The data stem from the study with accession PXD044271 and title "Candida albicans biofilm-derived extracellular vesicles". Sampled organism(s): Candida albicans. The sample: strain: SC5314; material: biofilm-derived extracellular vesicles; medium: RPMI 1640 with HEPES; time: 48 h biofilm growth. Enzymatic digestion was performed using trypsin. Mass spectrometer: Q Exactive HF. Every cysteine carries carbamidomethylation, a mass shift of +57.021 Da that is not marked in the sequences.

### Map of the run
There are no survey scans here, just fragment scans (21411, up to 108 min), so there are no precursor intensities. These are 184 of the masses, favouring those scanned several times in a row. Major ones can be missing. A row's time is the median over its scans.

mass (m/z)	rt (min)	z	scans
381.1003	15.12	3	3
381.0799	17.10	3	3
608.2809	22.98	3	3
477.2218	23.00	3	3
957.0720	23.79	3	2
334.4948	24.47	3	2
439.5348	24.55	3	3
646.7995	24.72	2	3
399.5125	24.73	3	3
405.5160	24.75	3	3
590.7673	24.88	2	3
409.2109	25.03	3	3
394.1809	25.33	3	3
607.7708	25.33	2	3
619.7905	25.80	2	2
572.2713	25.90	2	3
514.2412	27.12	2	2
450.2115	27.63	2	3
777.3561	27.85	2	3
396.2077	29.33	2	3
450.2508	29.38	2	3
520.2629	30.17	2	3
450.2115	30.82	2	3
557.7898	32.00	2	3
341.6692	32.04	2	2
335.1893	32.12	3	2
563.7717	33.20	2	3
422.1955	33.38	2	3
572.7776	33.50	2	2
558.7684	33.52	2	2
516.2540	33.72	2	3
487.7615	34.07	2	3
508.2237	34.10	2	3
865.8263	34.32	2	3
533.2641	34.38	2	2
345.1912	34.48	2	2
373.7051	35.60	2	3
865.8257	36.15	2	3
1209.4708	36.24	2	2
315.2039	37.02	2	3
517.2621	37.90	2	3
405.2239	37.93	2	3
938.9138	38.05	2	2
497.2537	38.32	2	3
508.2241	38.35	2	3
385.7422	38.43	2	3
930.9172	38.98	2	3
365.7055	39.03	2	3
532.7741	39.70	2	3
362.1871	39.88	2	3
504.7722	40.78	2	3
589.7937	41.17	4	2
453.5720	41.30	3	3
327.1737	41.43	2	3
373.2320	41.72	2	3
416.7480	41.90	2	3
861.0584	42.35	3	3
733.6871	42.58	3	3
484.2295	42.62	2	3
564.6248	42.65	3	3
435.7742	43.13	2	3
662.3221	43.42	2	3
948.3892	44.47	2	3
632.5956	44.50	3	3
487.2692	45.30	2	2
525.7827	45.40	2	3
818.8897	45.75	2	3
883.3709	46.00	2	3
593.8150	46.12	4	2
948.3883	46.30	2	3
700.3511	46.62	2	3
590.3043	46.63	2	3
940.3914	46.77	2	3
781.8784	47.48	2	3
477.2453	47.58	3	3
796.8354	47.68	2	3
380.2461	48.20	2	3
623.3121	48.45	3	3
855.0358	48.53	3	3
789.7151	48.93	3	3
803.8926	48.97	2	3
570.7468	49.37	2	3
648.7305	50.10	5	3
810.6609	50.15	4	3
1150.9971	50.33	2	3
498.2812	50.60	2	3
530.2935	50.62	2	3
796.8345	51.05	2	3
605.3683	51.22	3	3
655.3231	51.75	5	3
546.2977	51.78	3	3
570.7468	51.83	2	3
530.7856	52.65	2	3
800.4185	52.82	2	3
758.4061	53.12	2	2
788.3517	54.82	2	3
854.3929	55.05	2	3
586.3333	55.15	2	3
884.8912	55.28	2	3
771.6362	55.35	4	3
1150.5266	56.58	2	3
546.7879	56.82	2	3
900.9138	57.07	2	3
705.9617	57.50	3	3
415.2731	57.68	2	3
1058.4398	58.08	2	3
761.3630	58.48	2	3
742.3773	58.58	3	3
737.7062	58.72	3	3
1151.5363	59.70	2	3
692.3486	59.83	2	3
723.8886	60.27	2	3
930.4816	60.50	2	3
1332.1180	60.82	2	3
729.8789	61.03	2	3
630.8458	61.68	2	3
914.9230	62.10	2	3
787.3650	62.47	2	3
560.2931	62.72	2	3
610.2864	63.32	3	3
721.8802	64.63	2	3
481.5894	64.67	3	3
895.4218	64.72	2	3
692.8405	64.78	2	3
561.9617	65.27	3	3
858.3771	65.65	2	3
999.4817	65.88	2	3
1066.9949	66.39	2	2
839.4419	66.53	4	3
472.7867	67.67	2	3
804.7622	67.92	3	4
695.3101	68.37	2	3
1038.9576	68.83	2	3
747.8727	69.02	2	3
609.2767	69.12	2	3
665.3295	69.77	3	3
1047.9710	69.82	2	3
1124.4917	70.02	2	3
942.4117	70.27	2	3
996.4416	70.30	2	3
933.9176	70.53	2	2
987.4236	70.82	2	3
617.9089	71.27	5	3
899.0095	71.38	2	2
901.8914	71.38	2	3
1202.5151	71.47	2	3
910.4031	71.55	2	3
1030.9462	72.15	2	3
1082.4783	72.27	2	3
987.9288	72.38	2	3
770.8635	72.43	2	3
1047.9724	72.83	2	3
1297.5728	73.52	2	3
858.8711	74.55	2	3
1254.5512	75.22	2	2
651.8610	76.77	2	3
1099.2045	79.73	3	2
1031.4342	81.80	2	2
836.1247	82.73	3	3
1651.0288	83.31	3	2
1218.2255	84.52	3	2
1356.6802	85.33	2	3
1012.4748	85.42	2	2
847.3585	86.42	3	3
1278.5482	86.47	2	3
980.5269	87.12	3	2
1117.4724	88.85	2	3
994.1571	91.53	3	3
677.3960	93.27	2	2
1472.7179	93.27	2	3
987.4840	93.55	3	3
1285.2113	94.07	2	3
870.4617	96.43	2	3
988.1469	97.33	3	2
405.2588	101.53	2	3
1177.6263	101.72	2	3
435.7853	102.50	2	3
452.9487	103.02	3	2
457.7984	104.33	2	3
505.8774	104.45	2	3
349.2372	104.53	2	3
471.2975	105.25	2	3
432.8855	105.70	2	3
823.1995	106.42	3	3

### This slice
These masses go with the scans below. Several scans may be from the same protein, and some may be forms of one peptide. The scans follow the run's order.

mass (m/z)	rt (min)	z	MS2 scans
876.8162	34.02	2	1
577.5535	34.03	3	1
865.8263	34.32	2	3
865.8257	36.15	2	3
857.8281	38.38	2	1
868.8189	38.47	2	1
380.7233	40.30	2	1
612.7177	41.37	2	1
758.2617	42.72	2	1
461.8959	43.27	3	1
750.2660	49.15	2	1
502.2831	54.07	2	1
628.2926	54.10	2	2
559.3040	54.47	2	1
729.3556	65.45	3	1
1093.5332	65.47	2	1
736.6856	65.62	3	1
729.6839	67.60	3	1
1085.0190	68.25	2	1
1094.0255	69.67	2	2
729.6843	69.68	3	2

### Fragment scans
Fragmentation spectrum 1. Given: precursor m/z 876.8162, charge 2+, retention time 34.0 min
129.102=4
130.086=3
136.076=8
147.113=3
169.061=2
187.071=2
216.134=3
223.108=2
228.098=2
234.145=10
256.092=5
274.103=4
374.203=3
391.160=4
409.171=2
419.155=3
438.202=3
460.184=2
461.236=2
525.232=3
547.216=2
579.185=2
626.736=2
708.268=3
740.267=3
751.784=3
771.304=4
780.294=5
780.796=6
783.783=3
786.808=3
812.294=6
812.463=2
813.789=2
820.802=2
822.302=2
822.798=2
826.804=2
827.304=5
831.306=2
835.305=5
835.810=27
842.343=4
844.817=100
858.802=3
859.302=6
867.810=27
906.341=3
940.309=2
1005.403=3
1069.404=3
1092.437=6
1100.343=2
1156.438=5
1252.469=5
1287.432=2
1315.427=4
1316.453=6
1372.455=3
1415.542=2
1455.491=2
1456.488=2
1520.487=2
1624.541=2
Fragment matches: no ion series assigned
First choice: no peptide assigned

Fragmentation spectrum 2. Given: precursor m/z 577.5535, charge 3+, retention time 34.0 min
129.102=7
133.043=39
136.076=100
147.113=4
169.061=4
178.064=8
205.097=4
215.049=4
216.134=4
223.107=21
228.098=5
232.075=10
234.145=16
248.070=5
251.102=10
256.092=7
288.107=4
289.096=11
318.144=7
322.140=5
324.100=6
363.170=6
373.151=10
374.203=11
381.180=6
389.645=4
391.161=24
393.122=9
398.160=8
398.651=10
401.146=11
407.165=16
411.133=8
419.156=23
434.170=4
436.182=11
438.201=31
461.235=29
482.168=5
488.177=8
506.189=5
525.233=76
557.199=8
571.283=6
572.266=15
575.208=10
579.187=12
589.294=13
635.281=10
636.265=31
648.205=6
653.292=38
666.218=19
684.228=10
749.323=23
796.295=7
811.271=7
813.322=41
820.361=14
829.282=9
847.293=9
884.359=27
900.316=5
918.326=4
Fragment matches: 147.11 y1 +K, 234.15 y2 +S, 381.18 y3 +M(ox), 438.20 y4 +G, 525.23 y5 +S, 653.29 y6 +Q, 813.32 y7 +C, 407.17 y7++, 884.36 y8 +A, 684.23 b6, 847.29 b7 +Y, 918.33 b8 +A, 129.10 y1-H2O, 216.13 y2-H2O, 363.17 y3-H2O, 374.20 y4-CH4SO, 461.24 y5-CH4SO, 589.29 y6-CH4SO, 635.28 y6-H2O, 636.27 y6-NH3, 318.14 y6-H2O++, 749.32 y7-CH4SO, 796.30 y7-NH3, 398.16 y7-H2O++, 398.65 y7-NH3++, 820.36 y8-CH4SO, 434.17 y8-NH3++, 169.06 b2-H2O, 256.09 b3-H2O, 419.16 b4-H2O, 579.19 b5-H2O, 666.22 b6-H2O, 829.28 b7-H2O, 900.32 b8-H2O, 223.11 internal SY-CO, 232.08 internal AC, 248.07 internal CS, 251.10 internal SY, 289.10 internal CQ, 322.14 internal SYA, 324.10 internal YC, 393.12 internal SYC-H2O, 411.13 internal SYC, 482.17 internal CSYA, 133.04 Imm-C(cam), 136.08 Imm-Y
First choice: EGSYCSYACQSGM(ox)SK 0.99

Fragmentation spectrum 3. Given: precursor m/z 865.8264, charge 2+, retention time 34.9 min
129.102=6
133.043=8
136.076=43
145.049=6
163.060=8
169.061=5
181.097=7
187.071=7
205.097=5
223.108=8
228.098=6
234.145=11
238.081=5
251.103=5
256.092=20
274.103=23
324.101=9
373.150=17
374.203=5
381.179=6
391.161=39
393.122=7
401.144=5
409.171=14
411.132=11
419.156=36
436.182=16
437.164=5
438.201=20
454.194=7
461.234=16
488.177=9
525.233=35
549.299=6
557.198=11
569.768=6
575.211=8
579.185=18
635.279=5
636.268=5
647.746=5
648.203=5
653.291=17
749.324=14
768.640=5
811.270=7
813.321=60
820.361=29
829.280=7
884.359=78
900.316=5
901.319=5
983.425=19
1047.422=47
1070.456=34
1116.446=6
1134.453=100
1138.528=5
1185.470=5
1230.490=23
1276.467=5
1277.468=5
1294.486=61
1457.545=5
The same neutral mass as scan 2, in a different charge state. The peaks in common include that scan's y2, y3, y4, y5, y6, y7 and y8.
Fragment matches: 234.15 y2 +SK, 381.18 y3 +M(ox), 438.20 y4 +G, 525.23 y5 +S, 653.29 y6 +Q, 813.32 y7 +C, 884.36 y8 +A, 1047.42 y9 +Y, 1134.45 y10 +S, 1294.49 y11 +C, 647.75 y11++, 1457.55 y12 +Y, 187.07 b2 +EG, 274.10 b3 +S, 437.16 b4 +Y, 129.10 y1-H2O, 374.20 y4-CH4SO, 461.23 y5-CH4SO, 635.28 y6-H2O, 636.27 y6-NH3, 749.32 y7-CH4SO, 820.36 y8-CH4SO, 983.43 y9-CH4SO, 1070.46 y10-CH4SO, 1116.45 y10-H2O, 1230.49 y11-CH4SO, 1276.47 y11-H2O, 1277.47 y11-NH3, 169.06 b2-H2O, 256.09 b3-H2O, 419.16 b4-H2O, 579.19 b5-H2O, 829.28 b7-H2O, 900.32 b8-H2O, 409.17 a4, 223.11 internal SY-CO, 251.10 internal SY, 324.10 internal YC, 393.12 internal SYC-H2O, 411.13 internal SYC, 133.04 Imm-C(cam), 136.08 Imm-Y, 901.32 b8-H2O isotope
First choice: EGSYCSYACQSGM(ox)SK 0.99

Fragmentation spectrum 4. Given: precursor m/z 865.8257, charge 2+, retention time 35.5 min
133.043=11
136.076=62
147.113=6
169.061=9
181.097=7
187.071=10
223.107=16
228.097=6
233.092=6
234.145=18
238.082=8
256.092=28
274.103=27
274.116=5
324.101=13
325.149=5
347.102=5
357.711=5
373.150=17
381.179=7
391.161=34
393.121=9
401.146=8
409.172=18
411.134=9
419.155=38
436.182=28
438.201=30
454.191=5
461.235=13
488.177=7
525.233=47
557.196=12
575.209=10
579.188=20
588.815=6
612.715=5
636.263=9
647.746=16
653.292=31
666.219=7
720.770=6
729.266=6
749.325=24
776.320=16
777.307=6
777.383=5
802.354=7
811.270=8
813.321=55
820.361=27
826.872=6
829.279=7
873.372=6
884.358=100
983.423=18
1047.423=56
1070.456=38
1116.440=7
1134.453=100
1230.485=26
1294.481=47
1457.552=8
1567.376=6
Same precursor as scan 3. The peaks in common include that scan's y6, y7, y8, y9, y10, y11, y11++ and y12.
Fragment matches: 147.11 y1 +K, 234.15 y2 +S, 381.18 y3 +M(ox), 438.20 y4 +G, 525.23 y5 +S, 653.29 y6 +Q, 813.32 y7 +C, 884.36 y8 +A, 1047.42 y9 +Y, 1134.45 y10 +S, 1294.48 y11 +C, 647.75 y11++, 1457.55 y12 +Y, 187.07 b2 +EG, 274.10 b3 +S, 461.24 y5-CH4SO, 636.26 y6-NH3, 749.33 y7-CH4SO, 820.36 y8-CH4SO, 983.42 y9-CH4SO, 1070.46 y10-CH4SO, 1116.44 y10-H2O, 1230.49 y11-CH4SO, 720.77 y12-NH3++, 169.06 b2-H2O, 256.09 b3-H2O, 419.16 b4-H2O, 579.19 b5-H2O, 666.22 b6-H2O, 829.28 b7-H2O, 324.10 internal YC, 393.12 internal SYC-H2O, 411.13 internal SYC, 133.04 Imm-C(cam), 136.08 Imm-Y
First choice: EGSYCSYACQSGM(ox)SK 0.99

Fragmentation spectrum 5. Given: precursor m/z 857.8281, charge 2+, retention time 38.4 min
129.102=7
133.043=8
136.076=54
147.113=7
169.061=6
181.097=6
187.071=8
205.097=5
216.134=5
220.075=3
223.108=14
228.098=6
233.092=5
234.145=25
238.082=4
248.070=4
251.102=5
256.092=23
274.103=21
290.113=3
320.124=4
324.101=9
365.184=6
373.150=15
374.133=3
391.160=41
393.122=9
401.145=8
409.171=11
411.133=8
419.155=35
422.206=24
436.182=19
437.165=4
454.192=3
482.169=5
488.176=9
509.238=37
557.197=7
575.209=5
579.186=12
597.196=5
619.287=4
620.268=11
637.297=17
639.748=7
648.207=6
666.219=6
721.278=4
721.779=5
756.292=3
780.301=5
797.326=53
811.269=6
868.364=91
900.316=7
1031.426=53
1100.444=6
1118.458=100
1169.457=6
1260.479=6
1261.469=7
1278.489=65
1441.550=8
Against scan 4, this peptide measures about 16.00 Da lighter. Recurring here: scan 4's b2, b3, y1 and y2. Shifted by that mass: that scan's y3 to 365.18, y4 to 422.21, y5 to 509.24, y6 to 637.30, y7 to 797.33.
Fragment matches: 147.11 y1 +K, 234.15 y2 +S, 365.18 y3 +M, 422.21 y4 +G, 509.24 y5 +S, 637.30 y6 +Q, 797.33 y7 +C, 868.36 y8 +A, 1031.43 y9 +Y, 1118.46 y10 +S, 1278.49 y11 +C, 639.75 y11++, 1441.55 y12 +Y, 721.28 y12++, 187.07 b2 +EG, 274.10 b3 +S, 437.17 b4 +Y, 597.20 b5 +C, 129.10 y1-H2O, 216.13 y2-H2O, 619.29 y6-H2O, 620.27 y6-NH3, 780.30 y7-NH3, 1100.44 y10-H2O, 1260.48 y11-H2O, 1261.47 y11-NH3, 169.06 b2-H2O, 256.09 b3-H2O, 419.16 b4-H2O, 579.19 b5-H2O, 666.22 b6-H2O, 900.32 b8-H2O, 409.17 a4, 220.08 internal CS-CO, 223.11 internal SY-CO, 233.09 internal SY-H2O, 248.07 internal CS, 251.10 internal SY, 324.10 internal YC, 393.12 internal SYC-H2O, 411.13 internal SYC, 482.17 internal CSYA, 133.04 Imm-C(cam), 136.08 Imm-Y, 721.78 y12++ isotope
First choice: EGSYCSYACQSGMSK 0.99

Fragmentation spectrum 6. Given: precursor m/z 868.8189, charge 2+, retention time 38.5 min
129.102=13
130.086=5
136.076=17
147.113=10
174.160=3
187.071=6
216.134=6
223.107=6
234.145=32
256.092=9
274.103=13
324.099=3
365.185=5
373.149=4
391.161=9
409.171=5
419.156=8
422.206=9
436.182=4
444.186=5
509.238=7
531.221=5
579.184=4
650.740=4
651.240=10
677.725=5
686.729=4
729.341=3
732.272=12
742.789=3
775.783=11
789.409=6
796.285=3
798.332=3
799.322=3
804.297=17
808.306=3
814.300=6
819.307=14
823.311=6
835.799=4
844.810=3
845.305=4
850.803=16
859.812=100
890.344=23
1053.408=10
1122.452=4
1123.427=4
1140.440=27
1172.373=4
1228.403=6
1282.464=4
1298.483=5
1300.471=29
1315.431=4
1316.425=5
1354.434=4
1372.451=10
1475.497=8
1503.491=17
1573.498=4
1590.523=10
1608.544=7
Fragment matches: no ion series assigned
First choice: unassigned

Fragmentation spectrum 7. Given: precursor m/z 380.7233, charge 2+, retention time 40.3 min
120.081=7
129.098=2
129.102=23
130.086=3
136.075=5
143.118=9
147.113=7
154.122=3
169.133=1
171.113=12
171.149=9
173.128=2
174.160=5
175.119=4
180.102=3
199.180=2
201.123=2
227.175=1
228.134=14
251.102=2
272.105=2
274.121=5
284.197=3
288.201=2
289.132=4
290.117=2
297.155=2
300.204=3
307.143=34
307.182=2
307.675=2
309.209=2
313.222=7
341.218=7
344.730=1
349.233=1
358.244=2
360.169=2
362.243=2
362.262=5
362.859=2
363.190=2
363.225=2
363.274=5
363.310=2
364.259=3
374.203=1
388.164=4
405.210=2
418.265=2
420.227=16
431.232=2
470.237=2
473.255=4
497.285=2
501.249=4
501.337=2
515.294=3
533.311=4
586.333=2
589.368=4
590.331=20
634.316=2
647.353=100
Fragment matches: 147.11 y1 +K, 307.14 y2 +C, 420.23 y3 +L, 533.31 y4 +L, 590.33 y5 +G, 647.35 y6 +G, 171.11 b2 +IG, 228.13 b3 +G, 341.22 b4 +L, 129.10 y1-H2O, 130.09 y1-NH3, 289.13 y2-H2O, 290.12 y2-NH3, 143.12 a2, 313.22 a4, 199.18 internal LL-CO, 227.18 internal LL, 274.12 internal LC, 284.20 internal GLL
First choice: IGGLLCK 0.99

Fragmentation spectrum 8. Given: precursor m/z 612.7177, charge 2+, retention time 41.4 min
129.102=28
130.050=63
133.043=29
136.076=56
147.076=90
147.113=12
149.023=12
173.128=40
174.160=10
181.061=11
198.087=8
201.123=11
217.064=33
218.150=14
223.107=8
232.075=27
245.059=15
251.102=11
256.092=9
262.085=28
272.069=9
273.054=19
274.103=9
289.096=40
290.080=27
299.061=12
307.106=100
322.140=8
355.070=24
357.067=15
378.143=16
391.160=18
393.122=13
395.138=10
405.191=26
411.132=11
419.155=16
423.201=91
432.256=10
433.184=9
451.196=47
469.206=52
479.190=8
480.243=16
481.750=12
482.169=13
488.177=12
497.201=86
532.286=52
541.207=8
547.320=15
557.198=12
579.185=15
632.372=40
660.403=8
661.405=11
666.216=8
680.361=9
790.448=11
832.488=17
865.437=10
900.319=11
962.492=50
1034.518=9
Compared with scan 5, this peptide measures about 490.22 Da lighter. Shared peaks include that scan's b3. Shifted by that mass: scan 5's y6 to 147.08 (y1 here), y7 to 307.11 (y2 here), y8 to 378.14 (y3 here), y9 to 541.21 (y4 here).
Fragment matches: 147.08 y1 +Q, 307.11 y2 +C, 378.14 y3 +A, 541.21 y4 +Y, 274.10 b3 +EGS, 130.05 y1-NH3, 289.10 y2-H2O, 290.08 y2-NH3, 256.09 b3-H2O, 419.16 b4-H2O, 579.19 b5-H2O, 666.22 b6-H2O, 900.32 b8-H2O, 322.14 internal SYA, 393.12 internal SYC-H2O, 395.14 internal YAC, 411.13 internal SYC, 482.17 internal CSYA, 133.04 Imm-C(cam), 136.08 Imm-Y
First choice: EGSYCSYACQ 0.99

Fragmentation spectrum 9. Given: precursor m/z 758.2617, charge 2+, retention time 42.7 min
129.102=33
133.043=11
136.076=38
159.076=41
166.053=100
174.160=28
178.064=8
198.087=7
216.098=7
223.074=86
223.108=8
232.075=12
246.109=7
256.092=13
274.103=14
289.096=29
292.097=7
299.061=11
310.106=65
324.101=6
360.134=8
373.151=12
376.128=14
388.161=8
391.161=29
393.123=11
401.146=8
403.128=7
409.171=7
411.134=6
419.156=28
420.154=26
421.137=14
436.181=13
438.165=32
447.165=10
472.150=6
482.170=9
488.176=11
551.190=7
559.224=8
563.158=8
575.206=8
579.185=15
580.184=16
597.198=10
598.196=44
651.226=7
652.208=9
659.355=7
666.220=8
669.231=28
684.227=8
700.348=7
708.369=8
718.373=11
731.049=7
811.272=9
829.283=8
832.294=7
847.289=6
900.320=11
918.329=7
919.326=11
Compared with scan 4, this peptide measures about 215.13 Da lighter. Recurring here: scan 4's b3. Moved by the same mass: that scan's y3 to 166.05 (y1 here), y4 to 223.07 (y2 here), y5 to 310.11 (y3 here), y6 to 438.17 (y4 here), y7 to 598.20 (y5 here).
Fragment matches: 166.05 y1 +M(ox), 223.07 y2 +G, 310.11 y3 +S, 438.17 y4 +Q, 598.20 y5 +C, 669.23 y6 +A, 832.29 y7 +Y, 919.33 y8 +S, 274.10 b3 +EGS, 597.20 b5 +YC, 684.23 b6 +S, 847.29 b7 +Y, 918.33 b8 +A, 292.10 y3-H2O, 420.15 y4-H2O, 421.14 y4-NH3, 580.18 y5-H2O, 651.23 y6-H2O, 652.21 y6-NH3, 256.09 b3-H2O, 419.16 b4-H2O, 579.19 b5-H2O, 666.22 b6-H2O, 829.28 b7-H2O, 900.32 b8-H2O, 159.08 a2, 246.11 a3, 198.09 internal QS-H2O, 216.10 internal QS, 232.08 internal AC, 289.10 internal CQ, 324.10 internal YC, 360.13 internal ACQ, 376.13 internal CQS, 393.12 internal SYC-H2O, 411.13 internal SYC, 447.17 internal ACQS, 482.17 internal CSYA, 133.04 Imm-C(cam), 136.08 Imm-Y
First choice: EGSYCSYACQSGM(ox) 0.99

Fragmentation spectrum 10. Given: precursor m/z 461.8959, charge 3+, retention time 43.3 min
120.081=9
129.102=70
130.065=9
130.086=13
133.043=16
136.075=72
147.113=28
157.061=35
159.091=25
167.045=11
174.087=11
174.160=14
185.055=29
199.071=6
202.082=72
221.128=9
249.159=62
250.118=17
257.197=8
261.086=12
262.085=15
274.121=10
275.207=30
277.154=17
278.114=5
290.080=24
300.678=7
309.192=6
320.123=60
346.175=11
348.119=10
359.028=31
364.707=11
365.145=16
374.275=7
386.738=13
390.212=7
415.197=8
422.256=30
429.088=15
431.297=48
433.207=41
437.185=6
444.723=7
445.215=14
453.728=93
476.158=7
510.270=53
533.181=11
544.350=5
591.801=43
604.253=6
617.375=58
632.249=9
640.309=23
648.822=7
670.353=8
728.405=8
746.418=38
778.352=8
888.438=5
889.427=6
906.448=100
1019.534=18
Fragment matches: 147.11 y1 +K, 275.21 y2 +K, 374.28 y3 +V, 431.30 y4 +G, 617.38 y5 +W, 309.19 y5++, 746.42 y6 +E, 906.45 y7 +C, 453.73 y7++, 1019.53 y8 +L, 510.27 y8++, 591.80 y9++ +Y, 648.82 y10++ +N, 202.08 b2 +SN, 365.15 b3 +Y, 129.10 y1-H2O, 130.09 y1-NH3, 257.20 y2-H2O, 300.68 y5-NH3++, 728.41 y6-H2O, 364.71 y6-H2O++, 888.44 y7-H2O, 889.43 y7-NH3, 444.72 y7-H2O++, 445.22 y7-NH3++, 640.31 y10-NH3++, 185.06 b2-NH3, 348.12 b3-NH3, 174.09 a2, 249.16 internal YL-CO, 250.12 internal NY-CO, 262.09 internal CE-CO, 274.12 internal LC, 277.15 internal YL, 278.11 internal NY, 290.08 internal CE, 437.19 internal YLC, 476.16 internal CEW, 533.18 internal CEWG, 133.04 Imm-C(cam), 136.08 Imm-Y, 159.09 Imm-W
First choice: SNYLCEWGVKK 0.99

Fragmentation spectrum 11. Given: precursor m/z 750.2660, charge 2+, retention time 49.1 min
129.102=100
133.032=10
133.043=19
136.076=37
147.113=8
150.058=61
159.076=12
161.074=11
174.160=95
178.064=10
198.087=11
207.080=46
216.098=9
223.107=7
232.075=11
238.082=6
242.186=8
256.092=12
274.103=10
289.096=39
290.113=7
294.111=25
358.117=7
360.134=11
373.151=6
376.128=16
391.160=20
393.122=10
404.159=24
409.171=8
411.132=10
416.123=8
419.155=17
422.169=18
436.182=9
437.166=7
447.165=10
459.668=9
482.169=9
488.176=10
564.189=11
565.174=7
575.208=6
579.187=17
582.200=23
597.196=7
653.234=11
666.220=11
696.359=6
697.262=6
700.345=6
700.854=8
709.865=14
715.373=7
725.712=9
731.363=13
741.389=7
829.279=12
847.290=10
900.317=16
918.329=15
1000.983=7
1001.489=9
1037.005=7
Compared with scan 9, this peptide measures about 15.99 Da lighter. The peaks in common include scan 9's b3, b5, b7 and b8. Shifted by that mass: that scan's y1 to 150.06, y2 to 207.08, y3 to 294.11, y4 to 422.17, y5 to 582.20.
Fragment matches: 150.06 y1 +M, 207.08 y2 +G, 294.11 y3 +S, 422.17 y4 +Q, 582.20 y5 +C, 653.23 y6 +A, 274.10 b3 +EGS, 437.17 b4 +Y, 597.20 b5 +C, 847.29 b7 +SY, 918.33 b8 +A, 404.16 y4-H2O, 564.19 y5-H2O, 565.17 y5-NH3, 256.09 b3-H2O, 419.16 b4-H2O, 579.19 b5-H2O, 666.22 b6-H2O, 829.28 b7-H2O, 900.32 b8-H2O, 159.08 a2, 409.17 a4, 198.09 internal QS-H2O, 216.10 internal QS, 232.08 internal AC, 289.10 internal CQ, 358.12 internal CQS-H2O, 360.13 internal ACQ, 376.13 internal CQS, 393.12 internal SYC-H2O, 411.13 internal SYC, 447.17 internal ACQS, 482.17 internal CSYA, 133.04 Imm-C(cam), 136.08 Imm-Y
First choice: EGSYCSYACQSGM 0.99

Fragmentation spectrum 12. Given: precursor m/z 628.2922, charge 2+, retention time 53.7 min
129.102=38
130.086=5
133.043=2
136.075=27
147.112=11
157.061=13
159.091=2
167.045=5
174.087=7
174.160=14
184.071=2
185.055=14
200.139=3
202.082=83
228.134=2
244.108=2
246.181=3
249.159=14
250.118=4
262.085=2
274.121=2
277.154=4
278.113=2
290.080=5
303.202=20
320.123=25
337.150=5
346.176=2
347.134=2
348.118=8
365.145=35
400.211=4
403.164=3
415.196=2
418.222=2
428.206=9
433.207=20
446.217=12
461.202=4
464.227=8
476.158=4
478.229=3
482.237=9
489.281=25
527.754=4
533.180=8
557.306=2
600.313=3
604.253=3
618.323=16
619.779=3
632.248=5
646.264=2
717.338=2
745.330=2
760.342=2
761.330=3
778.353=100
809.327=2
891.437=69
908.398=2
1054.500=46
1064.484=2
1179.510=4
Compared with scan 10, this peptide measures about 128.10 Da lighter. Recurring here: scan 10's b2, b3 and y1. Shifted by that mass: scan 10's y3 to 246.18 (y2 here), y4 to 303.20 (y3 here), y5 to 489.28 (y4 here), y6 to 618.32 (y5 here), y7 to 778.35 (y6 here).
Fragment matches: 147.11 y1 +K, 246.18 y2 +V, 303.20 y3 +G, 489.28 y4 +W, 618.32 y5 +E, 778.35 y6 +C, 891.44 y7 +L, 1054.50 y8 +Y, 527.75 y8++, 202.08 b2 +SN, 365.15 b3 +Y, 478.23 b4 +L, 129.10 y1-H2O, 130.09 y1-NH3, 600.31 y5-H2O, 760.34 y6-H2O, 761.33 y6-NH3, 184.07 b2-H2O, 185.06 b2-NH3, 347.13 b3-H2O, 348.12 b3-NH3, 461.20 b4-NH3, 174.09 a2, 337.15 a3, 619.78 p-NH3++, 244.11 internal WG, 249.16 internal YL-CO, 250.12 internal NY-CO, 262.09 internal CE-CO, 274.12 internal LC, 277.15 internal YL, 278.11 internal NY, 290.08 internal CE, 403.16 internal LCE, 476.16 internal CEW, 533.18 internal CEWG, 133.04 Imm-C(cam), 136.08 Imm-Y, 159.09 Imm-W
First choice: SNYLCEWGVK 0.99

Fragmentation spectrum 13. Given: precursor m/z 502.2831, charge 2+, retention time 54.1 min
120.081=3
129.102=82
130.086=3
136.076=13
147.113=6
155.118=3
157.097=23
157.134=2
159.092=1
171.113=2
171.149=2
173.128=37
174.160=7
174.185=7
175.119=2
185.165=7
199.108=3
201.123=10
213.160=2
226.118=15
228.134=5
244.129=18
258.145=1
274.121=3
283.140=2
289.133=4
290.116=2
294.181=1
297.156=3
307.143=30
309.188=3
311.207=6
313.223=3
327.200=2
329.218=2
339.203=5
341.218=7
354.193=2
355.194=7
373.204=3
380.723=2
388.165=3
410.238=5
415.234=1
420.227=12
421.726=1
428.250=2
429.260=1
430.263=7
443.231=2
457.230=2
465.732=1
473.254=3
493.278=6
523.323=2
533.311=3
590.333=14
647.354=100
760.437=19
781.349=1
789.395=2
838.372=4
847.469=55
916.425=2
Against scan 7, the neutral mass is about 243.12 Da heavier. The peaks in common include that scan's y1, y2, y3, y4, y5 and y6.
Fragment matches: 147.11 y1 +K, 307.14 y2 +C, 420.23 y3 +L, 533.31 y4 +L, 590.33 y5 +G, 647.35 y6 +G, 760.44 y7 +I, 380.72 y7++, 847.47 y8 +S, 157.10 b2 +GV, 244.13 b3 +S, 130.09 y1-NH3, 289.13 y2-H2O, 290.12 y2-NH3, 415.23 y8-H2O++, 226.12 b3-H2O, 339.20 b4-H2O, 129.10 a2, 493.28 p-H2O++, 171.11 internal IG, 173.13 internal SI-CO, 201.12 internal SI, 228.13 internal IGG, 258.15 internal SIG, 274.12 internal LC, 341.22 internal IGGL
First choice: GVSIGGLLCK 0.99

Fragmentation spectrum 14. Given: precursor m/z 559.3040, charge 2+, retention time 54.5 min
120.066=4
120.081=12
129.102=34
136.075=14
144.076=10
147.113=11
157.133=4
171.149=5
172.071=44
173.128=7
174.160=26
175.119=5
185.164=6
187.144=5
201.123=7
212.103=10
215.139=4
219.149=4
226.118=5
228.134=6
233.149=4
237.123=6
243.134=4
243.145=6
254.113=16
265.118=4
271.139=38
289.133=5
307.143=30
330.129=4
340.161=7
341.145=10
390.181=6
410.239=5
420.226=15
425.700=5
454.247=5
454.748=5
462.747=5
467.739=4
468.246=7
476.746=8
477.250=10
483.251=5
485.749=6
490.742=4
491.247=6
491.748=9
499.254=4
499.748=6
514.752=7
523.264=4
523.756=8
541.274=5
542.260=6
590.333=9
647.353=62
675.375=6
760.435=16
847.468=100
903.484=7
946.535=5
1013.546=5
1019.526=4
Against scan 13, this peptide measures about 114.04 Da heavier. Recurring here: that scan's y1, y2, y3, y5, y6, y7 and y8. Moved by the same mass: scan 13's b2 to 271.14 (b3 here).
Fragment matches: 147.11 y1 +K, 307.14 y2 +C, 420.23 y3 +L, 590.33 y5 +GL, 647.35 y6 +G, 760.44 y7 +I, 847.47 y8 +S, 946.54 y9 +V, 172.07 b2 +NG, 271.14 b3 +V, 129.10 y1-H2O, 289.13 y2-H2O, 254.11 b3-NH3, 340.16 b4-H2O, 341.15 b4-NH3, 144.08 a2, 243.15 a3, 173.13 internal SI-CO, 201.12 internal SI, 228.13 internal IGG
First choice: NGVSIGGLLCK 0.99

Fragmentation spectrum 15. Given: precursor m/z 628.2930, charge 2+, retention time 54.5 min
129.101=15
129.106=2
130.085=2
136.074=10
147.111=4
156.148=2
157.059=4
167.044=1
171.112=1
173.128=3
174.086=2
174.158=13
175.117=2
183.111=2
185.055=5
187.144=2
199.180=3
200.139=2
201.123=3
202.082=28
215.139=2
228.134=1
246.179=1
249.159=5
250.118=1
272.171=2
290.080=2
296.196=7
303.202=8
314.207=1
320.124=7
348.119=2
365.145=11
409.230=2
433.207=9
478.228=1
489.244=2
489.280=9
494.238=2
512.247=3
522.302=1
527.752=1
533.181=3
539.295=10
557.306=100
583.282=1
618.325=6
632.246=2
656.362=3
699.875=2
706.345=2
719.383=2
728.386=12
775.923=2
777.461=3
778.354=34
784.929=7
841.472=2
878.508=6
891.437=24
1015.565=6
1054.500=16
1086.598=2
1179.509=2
Same precursor as scan 12. Recurring here: scan 12's y2, y3, y4, y5, y6, y7, y8 and y8++.
Fragment matches: 147.11 y1 +K, 246.18 y2 +V, 303.20 y3 +G, 489.28 y4 +W, 618.33 y5 +E, 778.35 y6 +C, 891.44 y7 +L, 1054.50 y8 +Y, 527.75 y8++, 202.08 b2 +SN, 365.15 b3 +Y, 478.23 b4 +L, 129.10 y1-H2O, 130.09 y1-NH3, 185.06 b2-NH3, 348.12 b3-NH3, 174.09 a2, 533.18 internal CEWG, 136.07 Imm-Y
First choice: SNYLCEWGVK 0.99

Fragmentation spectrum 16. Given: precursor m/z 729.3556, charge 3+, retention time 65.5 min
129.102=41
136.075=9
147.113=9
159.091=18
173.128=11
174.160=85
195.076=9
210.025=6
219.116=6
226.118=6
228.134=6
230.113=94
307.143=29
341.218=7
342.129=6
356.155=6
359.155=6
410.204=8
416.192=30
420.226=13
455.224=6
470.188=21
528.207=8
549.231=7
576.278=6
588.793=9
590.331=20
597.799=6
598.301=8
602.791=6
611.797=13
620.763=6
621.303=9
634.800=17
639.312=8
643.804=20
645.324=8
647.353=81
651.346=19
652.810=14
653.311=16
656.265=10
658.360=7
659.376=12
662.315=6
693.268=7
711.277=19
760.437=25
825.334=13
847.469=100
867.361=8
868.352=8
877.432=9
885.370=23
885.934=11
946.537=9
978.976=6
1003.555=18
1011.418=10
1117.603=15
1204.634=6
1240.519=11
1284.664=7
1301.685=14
Compared with scan 14, the neutral mass is about 1068.45 Da heavier. The peaks in common include scan 14's y1, y2, y3, y5, y6, y7, y8 and y9. Moved by the same mass: that scan's b2 to 1240.52 (b11 here).
Fragment matches: 147.11 y1 +K, 307.14 y2 +C, 420.23 y3 +L, 590.33 y5 +GL, 647.35 y6 +G, 760.44 y7 +I, 847.47 y8 +S, 946.54 y9 +V, 1003.56 y10 +G, 1117.60 y11 +N, 1204.63 y12 +S, 1301.69 y13 +P, 651.35 y13++, 885.93 y17++, 978.98 y18++ +W, 230.11 b2 +TQ, 416.19 b3 +W, 885.37 b7, 1240.52 b11, 129.10 y1-H2O, 1284.66 y13-NH3, 867.36 b7-H2O, 868.35 b7-NH3, 226.12 internal QP, 228.13 internal IGG, 341.22 internal IGGL, 342.13 internal PED, 356.16 internal PSNG, 455.22 internal PSNGV, 470.19 internal PEDQ, 528.21 internal WPED, 159.09 Imm-W
First choice: TQWPEDQPSNGVSIGGLLCK 0.99

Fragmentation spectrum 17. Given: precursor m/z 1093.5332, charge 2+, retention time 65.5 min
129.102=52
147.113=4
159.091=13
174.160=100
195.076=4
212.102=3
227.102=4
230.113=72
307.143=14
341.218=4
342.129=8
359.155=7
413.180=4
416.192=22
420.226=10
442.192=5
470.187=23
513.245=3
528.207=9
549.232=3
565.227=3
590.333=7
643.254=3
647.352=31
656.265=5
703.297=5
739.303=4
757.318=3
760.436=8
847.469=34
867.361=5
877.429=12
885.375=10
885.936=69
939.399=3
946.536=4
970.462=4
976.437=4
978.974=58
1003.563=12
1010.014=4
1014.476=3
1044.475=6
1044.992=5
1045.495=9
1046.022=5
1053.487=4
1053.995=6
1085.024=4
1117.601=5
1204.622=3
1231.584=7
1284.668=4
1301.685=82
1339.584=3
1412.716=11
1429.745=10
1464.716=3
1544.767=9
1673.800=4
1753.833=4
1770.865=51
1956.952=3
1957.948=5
The same neutral mass as scan 16, in a different charge state and at about the same time. Shared peaks include that scan's y8, y9, y10, y11, y12, y13, y17++ and y18++.
Fragment matches: 147.11 y1 +K, 307.14 y2 +C, 420.23 y3 +L, 590.33 y5 +GL, 647.35 y6 +G, 760.44 y7 +I, 847.47 y8 +S, 946.54 y9 +V, 1003.56 y10 +G, 1117.60 y11 +N, 1204.62 y12 +S, 1301.69 y13 +P, 1429.75 y14 +Q, 1544.77 y15 +D, 1673.80 y16 +E, 1770.87 y17 +P, 885.94 y17++, 1956.95 y18 +W, 978.97 y18++, 230.11 b2 +TQ, 416.19 b3 +W, 513.25 b4 +P, 757.32 b6 +ED, 885.38 b7 +Q, 1339.58 b12, 129.10 y1-H2O, 1284.67 y13-NH3, 1412.72 y14-NH3, 1753.83 y17-NH3, 877.43 y17-NH3++, 970.46 y18-NH3++, 212.10 b2-H2O, 739.30 b6-H2O, 867.36 b7-H2O, 1085.02 p-NH3++, 227.10 internal PE, 341.22 internal IGGL, 342.13 internal PED, 413.18 internal WPE, 470.19 internal PEDQ, 528.21 internal WPED, 159.09 Imm-W, 1957.95 y18 isotope
First choice: TQWPEDQPSNGVSIGGLLCK 0.99

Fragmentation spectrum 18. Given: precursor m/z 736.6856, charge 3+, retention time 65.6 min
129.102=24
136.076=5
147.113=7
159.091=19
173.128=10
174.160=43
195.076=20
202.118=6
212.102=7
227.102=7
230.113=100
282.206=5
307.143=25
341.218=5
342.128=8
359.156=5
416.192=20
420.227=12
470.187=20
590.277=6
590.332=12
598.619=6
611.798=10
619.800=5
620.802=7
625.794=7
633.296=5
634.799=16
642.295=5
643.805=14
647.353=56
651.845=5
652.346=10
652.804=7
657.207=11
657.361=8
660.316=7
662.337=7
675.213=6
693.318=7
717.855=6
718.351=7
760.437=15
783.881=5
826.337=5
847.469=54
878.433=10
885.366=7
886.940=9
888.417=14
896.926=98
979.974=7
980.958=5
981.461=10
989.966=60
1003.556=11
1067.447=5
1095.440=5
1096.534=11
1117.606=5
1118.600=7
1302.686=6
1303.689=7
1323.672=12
Fragment matches: no ion series assigned
First choice: not identified

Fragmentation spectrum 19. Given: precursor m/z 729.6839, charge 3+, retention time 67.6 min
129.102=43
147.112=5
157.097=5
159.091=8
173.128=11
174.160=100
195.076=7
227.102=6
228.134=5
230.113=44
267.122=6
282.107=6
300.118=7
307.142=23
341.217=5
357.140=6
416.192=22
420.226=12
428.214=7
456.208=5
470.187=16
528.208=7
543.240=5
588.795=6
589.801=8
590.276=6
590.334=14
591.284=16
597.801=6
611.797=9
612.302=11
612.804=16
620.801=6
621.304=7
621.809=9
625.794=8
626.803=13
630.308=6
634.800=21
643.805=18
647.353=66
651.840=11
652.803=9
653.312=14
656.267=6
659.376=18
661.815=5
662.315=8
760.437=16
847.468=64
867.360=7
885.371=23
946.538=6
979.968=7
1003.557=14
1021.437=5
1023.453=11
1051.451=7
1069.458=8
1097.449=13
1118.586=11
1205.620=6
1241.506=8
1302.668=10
Relative to scan 17, the neutral mass is about 0.98 Da heavier. The peaks in common include scan 17's y2, y3, y5, y6, y7, y8, y9 and y10. Moved by the same mass: scan 17's y11 to 1118.59, y12 to 1205.62, y13 to 1302.67.
Fragment matches: 147.11 y1 +K, 307.14 y2 +C, 420.23 y3 +L, 590.33 y5 +GL, 647.35 y6 +G, 760.44 y7 +I, 847.47 y8 +S, 946.54 y9 +V, 1003.56 y10 +G, 1118.59 y11 +N(deam), 1205.62 y12 +S, 1302.67 y13 +P, 651.84 y13++, 591.28 y17+++, 653.31 y18+++ +W, 230.11 b2 +TQ, 416.19 b3 +W, 885.37 b7, 1069.46 b9 +PS, 1241.51 b11 +N(deam)G, 129.10 y1-H2O, 867.36 b7-H2O, 1051.45 b9-H2O, 157.10 internal GV, 227.10 internal PE, 228.13 internal IGG, 282.11 internal PSN(deam)-H2O, 300.12 internal PSN(deam), 341.22 internal IGGL, 357.14 internal PSN(deam)G, 456.21 internal PSN(deam)GV, 470.19 internal PEDQ, 528.21 internal WPED, 543.24 internal PSN(deam)GVS, 159.09 Imm-W
First choice: TQWPEDQPSN(deam)GVSIGGLLCK 0.99

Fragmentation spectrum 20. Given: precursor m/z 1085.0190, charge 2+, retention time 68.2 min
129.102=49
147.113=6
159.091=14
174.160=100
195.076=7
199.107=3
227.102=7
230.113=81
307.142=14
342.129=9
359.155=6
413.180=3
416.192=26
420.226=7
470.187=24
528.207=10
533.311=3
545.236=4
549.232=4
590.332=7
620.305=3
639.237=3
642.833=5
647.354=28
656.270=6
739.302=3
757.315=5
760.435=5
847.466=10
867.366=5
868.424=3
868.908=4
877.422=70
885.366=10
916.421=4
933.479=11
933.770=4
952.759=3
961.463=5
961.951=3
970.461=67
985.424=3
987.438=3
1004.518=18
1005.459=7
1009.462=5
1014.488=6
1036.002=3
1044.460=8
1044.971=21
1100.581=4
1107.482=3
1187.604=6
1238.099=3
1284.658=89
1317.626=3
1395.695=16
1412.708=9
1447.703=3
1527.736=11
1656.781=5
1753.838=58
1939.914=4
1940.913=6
Against scan 16, the neutral mass is about 17.02 Da lighter. The peaks in common include scan 16's b7, y1, y2, y3, y5, y6, y7 and y8. Shifted by that mass, divided by the ion's charge: that scan's y11 to 1100.58, y12 to 1187.60, y13 to 1284.66, y13++ to 642.83, y17++ to 877.42.
Fragment matches: 147.11 y1 +K, 307.14 y2 +C, 420.23 y3 +L, 533.31 y4 +L, 590.33 y5 +G, 647.35 y6 +G, 760.44 y7 +I, 847.47 y8 +S, 1100.58 y11 +N(-nh3)GV, 1187.60 y12 +S, 1284.66 y13 +P, 642.83 y13++, 1412.71 y14 +Q, 1527.74 y15 +D, 1656.78 y16 +E, 1753.84 y17 +P, 877.42 y17++, 1939.91 y18 +W, 970.46 y18++, 230.11 b2 +TQ, 416.19 b3 +W, 757.32 b6 +PED, 885.37 b7 +Q, 129.10 y1-H2O, 1395.70 y14-NH3, 868.42 y17-H2O++, 868.91 y17-NH3++, 961.46 y18-H2O++, 961.95 y18-NH3++, 739.30 b6-H2O, 867.37 b7-H2O, 199.11 internal PE-CO, 227.10 internal PE, 342.13 internal PED, 413.18 internal WPE, 470.19 internal PEDQ, 528.21 internal WPED, 159.09 Imm-W, 1940.91 y18 isotope
First choice: TQWPEDQPSN(-nh3)GVSIGGLLCK 0.70

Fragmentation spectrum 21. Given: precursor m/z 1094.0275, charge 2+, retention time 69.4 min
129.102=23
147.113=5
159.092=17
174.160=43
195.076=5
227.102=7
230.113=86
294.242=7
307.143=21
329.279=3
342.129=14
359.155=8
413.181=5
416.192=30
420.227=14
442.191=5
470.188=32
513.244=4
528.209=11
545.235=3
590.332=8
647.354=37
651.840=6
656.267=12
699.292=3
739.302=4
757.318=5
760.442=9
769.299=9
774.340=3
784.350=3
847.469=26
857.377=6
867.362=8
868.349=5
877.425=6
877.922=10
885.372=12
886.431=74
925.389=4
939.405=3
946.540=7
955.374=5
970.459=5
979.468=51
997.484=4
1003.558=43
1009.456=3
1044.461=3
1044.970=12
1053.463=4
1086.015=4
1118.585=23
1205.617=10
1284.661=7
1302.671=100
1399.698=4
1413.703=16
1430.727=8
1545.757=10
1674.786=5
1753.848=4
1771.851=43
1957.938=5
The same neutral mass as scan 19, in a different charge state, but 2 min later. Shared peaks include scan 19's y7, y8, y9, y10, y11, y12, y13 and y13++.
Fragment matches: 147.11 y1 +K, 307.14 y2 +C, 420.23 y3 +L, 590.33 y5 +GL, 647.35 y6 +G, 760.44 y7 +I, 847.47 y8 +S, 946.54 y9 +V, 1003.56 y10 +G, 1118.59 y11 +N(deam), 1205.62 y12 +S, 1302.67 y13 +P, 651.84 y13++, 1430.73 y14 +Q, 1545.76 y15 +D, 1674.79 y16 +E, 1771.85 y17 +P, 886.43 y17++, 1957.94 y18 +W, 979.47 y18++, 230.11 b2 +TQ, 416.19 b3 +W, 513.24 b4 +P, 757.32 b6 +ED, 885.37 b7 +Q, 129.10 y1-H2O, 1284.66 y13-H2O, 1413.70 y14-NH3, 1753.85 y17-H2O, 877.43 y17-H2O++, 877.92 y17-NH3++, 970.46 y18-H2O++, 739.30 b6-H2O, 867.36 b7-H2O, 868.35 b7-NH3, 857.38 a7, 227.10 internal PE, 342.13 internal PED, 359.16 internal SN(deam)GV, 413.18 internal WPE, 470.19 internal PEDQ, 528.21 internal WPED, 159.09 Imm-W
First choice: TQWPEDQPSN(deam)GVSIGGLLCK 0.99

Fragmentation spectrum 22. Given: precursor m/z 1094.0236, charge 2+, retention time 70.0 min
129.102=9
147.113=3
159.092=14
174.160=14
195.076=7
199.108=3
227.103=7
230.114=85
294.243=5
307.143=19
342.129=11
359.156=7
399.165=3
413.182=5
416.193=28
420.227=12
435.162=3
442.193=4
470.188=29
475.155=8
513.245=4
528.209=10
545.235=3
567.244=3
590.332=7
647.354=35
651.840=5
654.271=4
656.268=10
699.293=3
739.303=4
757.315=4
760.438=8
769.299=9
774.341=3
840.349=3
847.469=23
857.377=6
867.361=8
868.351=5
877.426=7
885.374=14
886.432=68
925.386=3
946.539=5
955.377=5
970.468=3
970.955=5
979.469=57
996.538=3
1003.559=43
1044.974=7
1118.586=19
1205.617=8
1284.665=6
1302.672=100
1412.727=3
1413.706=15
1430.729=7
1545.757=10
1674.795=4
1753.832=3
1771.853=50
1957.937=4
The same neutral mass as scan 19, in a different charge state, but 2 min later. Recurring here: that scan's y7, y8, y9, y10, y11, y12, y13 and y13++.
Fragment matches: 147.11 y1 +K, 307.14 y2 +C, 420.23 y3 +L, 590.33 y5 +GL, 647.35 y6 +G, 760.44 y7 +I, 847.47 y8 +S, 946.54 y9 +V, 1003.56 y10 +G, 1118.59 y11 +N(deam), 1205.62 y12 +S, 1302.67 y13 +P, 651.84 y13++, 1430.73 y14 +Q, 1545.76 y15 +D, 1674.80 y16 +E, 1771.85 y17 +P, 886.43 y17++, 1957.94 y18 +W, 979.47 y18++, 230.11 b2 +TQ, 416.19 b3 +W, 513.25 b4 +P, 757.32 b6 +ED, 885.37 b7 +Q, 129.10 y1-H2O, 1284.67 y13-H2O, 1412.73 y14-H2O, 1413.71 y14-NH3, 1753.83 y17-H2O, 877.43 y17-H2O++, 970.47 y18-H2O++, 970.96 y18-NH3++, 399.17 b3-NH3, 739.30 b6-H2O, 867.36 b7-H2O, 868.35 b7-NH3, 857.38 a7, 199.11 internal PE-CO, 227.10 internal PE, 342.13 internal PED, 359.16 internal SN(deam)GV, 413.18 internal WPE, 470.19 internal PEDQ, 528.21 internal WPED, 567.24 internal PEDQP, 654.27 internal PEDQPS, 159.09 Imm-W
First choice: TQWPEDQPSN(deam)GVSIGGLLCK 0.99

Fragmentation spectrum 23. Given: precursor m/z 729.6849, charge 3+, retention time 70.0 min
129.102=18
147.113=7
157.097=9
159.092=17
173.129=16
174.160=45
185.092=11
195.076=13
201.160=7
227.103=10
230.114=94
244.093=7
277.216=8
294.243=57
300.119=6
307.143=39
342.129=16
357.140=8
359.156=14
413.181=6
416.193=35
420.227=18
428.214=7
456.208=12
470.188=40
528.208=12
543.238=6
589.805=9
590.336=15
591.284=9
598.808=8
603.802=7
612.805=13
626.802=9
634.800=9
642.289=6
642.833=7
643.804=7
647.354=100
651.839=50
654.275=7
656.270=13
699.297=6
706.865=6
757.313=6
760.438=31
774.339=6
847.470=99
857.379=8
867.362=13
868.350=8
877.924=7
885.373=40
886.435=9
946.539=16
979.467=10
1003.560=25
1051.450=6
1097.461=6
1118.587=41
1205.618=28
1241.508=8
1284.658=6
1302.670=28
The same neutral mass as scan 22, at another charge and at about the same time. The peaks in common include scan 22's y9, y10, y11, y12, y13, y13++, y17++ and y18++.
Fragment matches: 147.11 y1 +K, 307.14 y2 +C, 420.23 y3 +L, 590.34 y5 +GL, 647.35 y6 +G, 760.44 y7 +I, 847.47 y8 +S, 946.54 y9 +V, 1003.56 y10 +G, 1118.59 y11 +N(deam), 1205.62 y12 +S, 1302.67 y13 +P, 651.84 y13++, 886.44 y17++, 979.47 y18++ +W, 230.11 b2 +TQ, 416.19 b3 +W, 642.29 b5 +PE, 757.31 b6 +D, 885.37 b7 +Q, 1241.51 b11, 129.10 y1-H2O, 1284.66 y13-H2O, 642.83 y13-H2O++, 706.87 y14-H2O++, 877.92 y17-NH3++, 867.36 b7-H2O, 868.35 b7-NH3, 1051.45 b9-H2O, 857.38 a7, 157.10 internal GV, 185.09 internal PS, 227.10 internal PE, 244.09 internal DQ, 300.12 internal PSN(deam), 342.13 internal PED, 357.14 internal PSN(deam)G, 359.16 internal SN(deam)GV, 413.18 internal WPE, 456.21 internal PSN(deam)GV, 470.19 internal PEDQ, 528.21 internal WPED, 543.24 internal PSN(deam)GVS, 654.28 internal PEDQPS, 159.09 Imm-W
First choice: TQWPEDQPSN(deam)GVSIGGLLCK 0.99

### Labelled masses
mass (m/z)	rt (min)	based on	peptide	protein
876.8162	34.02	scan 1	not assigned	-
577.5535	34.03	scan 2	EGSYCSYACQSGM(ox)SK	SUN41
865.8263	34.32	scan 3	EGSYCSYACQSGM(ox)SK	SUN41
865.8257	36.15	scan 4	EGSYCSYACQSGM(ox)SK	SUN41
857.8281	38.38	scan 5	EGSYCSYACQSGMSK	SUN41
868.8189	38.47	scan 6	not assigned	-
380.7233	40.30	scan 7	IGGLLCK	SUN41
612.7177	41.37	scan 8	EGSYCSYACQ	SUN41
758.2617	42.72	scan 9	EGSYCSYACQSGM(ox)	SUN41
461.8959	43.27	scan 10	SNYLCEWGVKK	SUN41
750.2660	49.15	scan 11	EGSYCSYACQSGM	SUN41
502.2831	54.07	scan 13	GVSIGGLLCK	SUN41
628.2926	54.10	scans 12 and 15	SNYLCEWGVK	SUN41
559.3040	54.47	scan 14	NGVSIGGLLCK	SUN41
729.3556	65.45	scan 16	TQWPEDQPSNGVSIGGLLCK	SUN41
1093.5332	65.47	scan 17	TQWPEDQPSNGVSIGGLLCK	SUN41
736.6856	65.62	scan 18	not assigned	-
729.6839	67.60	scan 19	TQWPEDQPSN(deam)GVSIGGLLCK	SUN41
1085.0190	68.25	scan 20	TQWPEDQPSN(-nh3)GVSIGGLLCK (uncertain)	SUN41, if the peptide is right
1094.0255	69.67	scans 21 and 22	TQWPEDQPSN(deam)GVSIGGLLCK	SUN41
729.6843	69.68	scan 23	TQWPEDQPSN(deam)GVSIGGLLCK	SUN41

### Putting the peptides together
- Scans 2, 3, 4, 5, 7, 8, 9, 10, 11, 12, 13, 14, 15, 16, 17, 19, 21, 22 and 23: 9 peptides of Secreted beta-glucosidase SUN41 (SUN41, Q59NP5). These scans cover residues 204-238 and 249-259 of its 418 residues. Scan 20 may belong here too.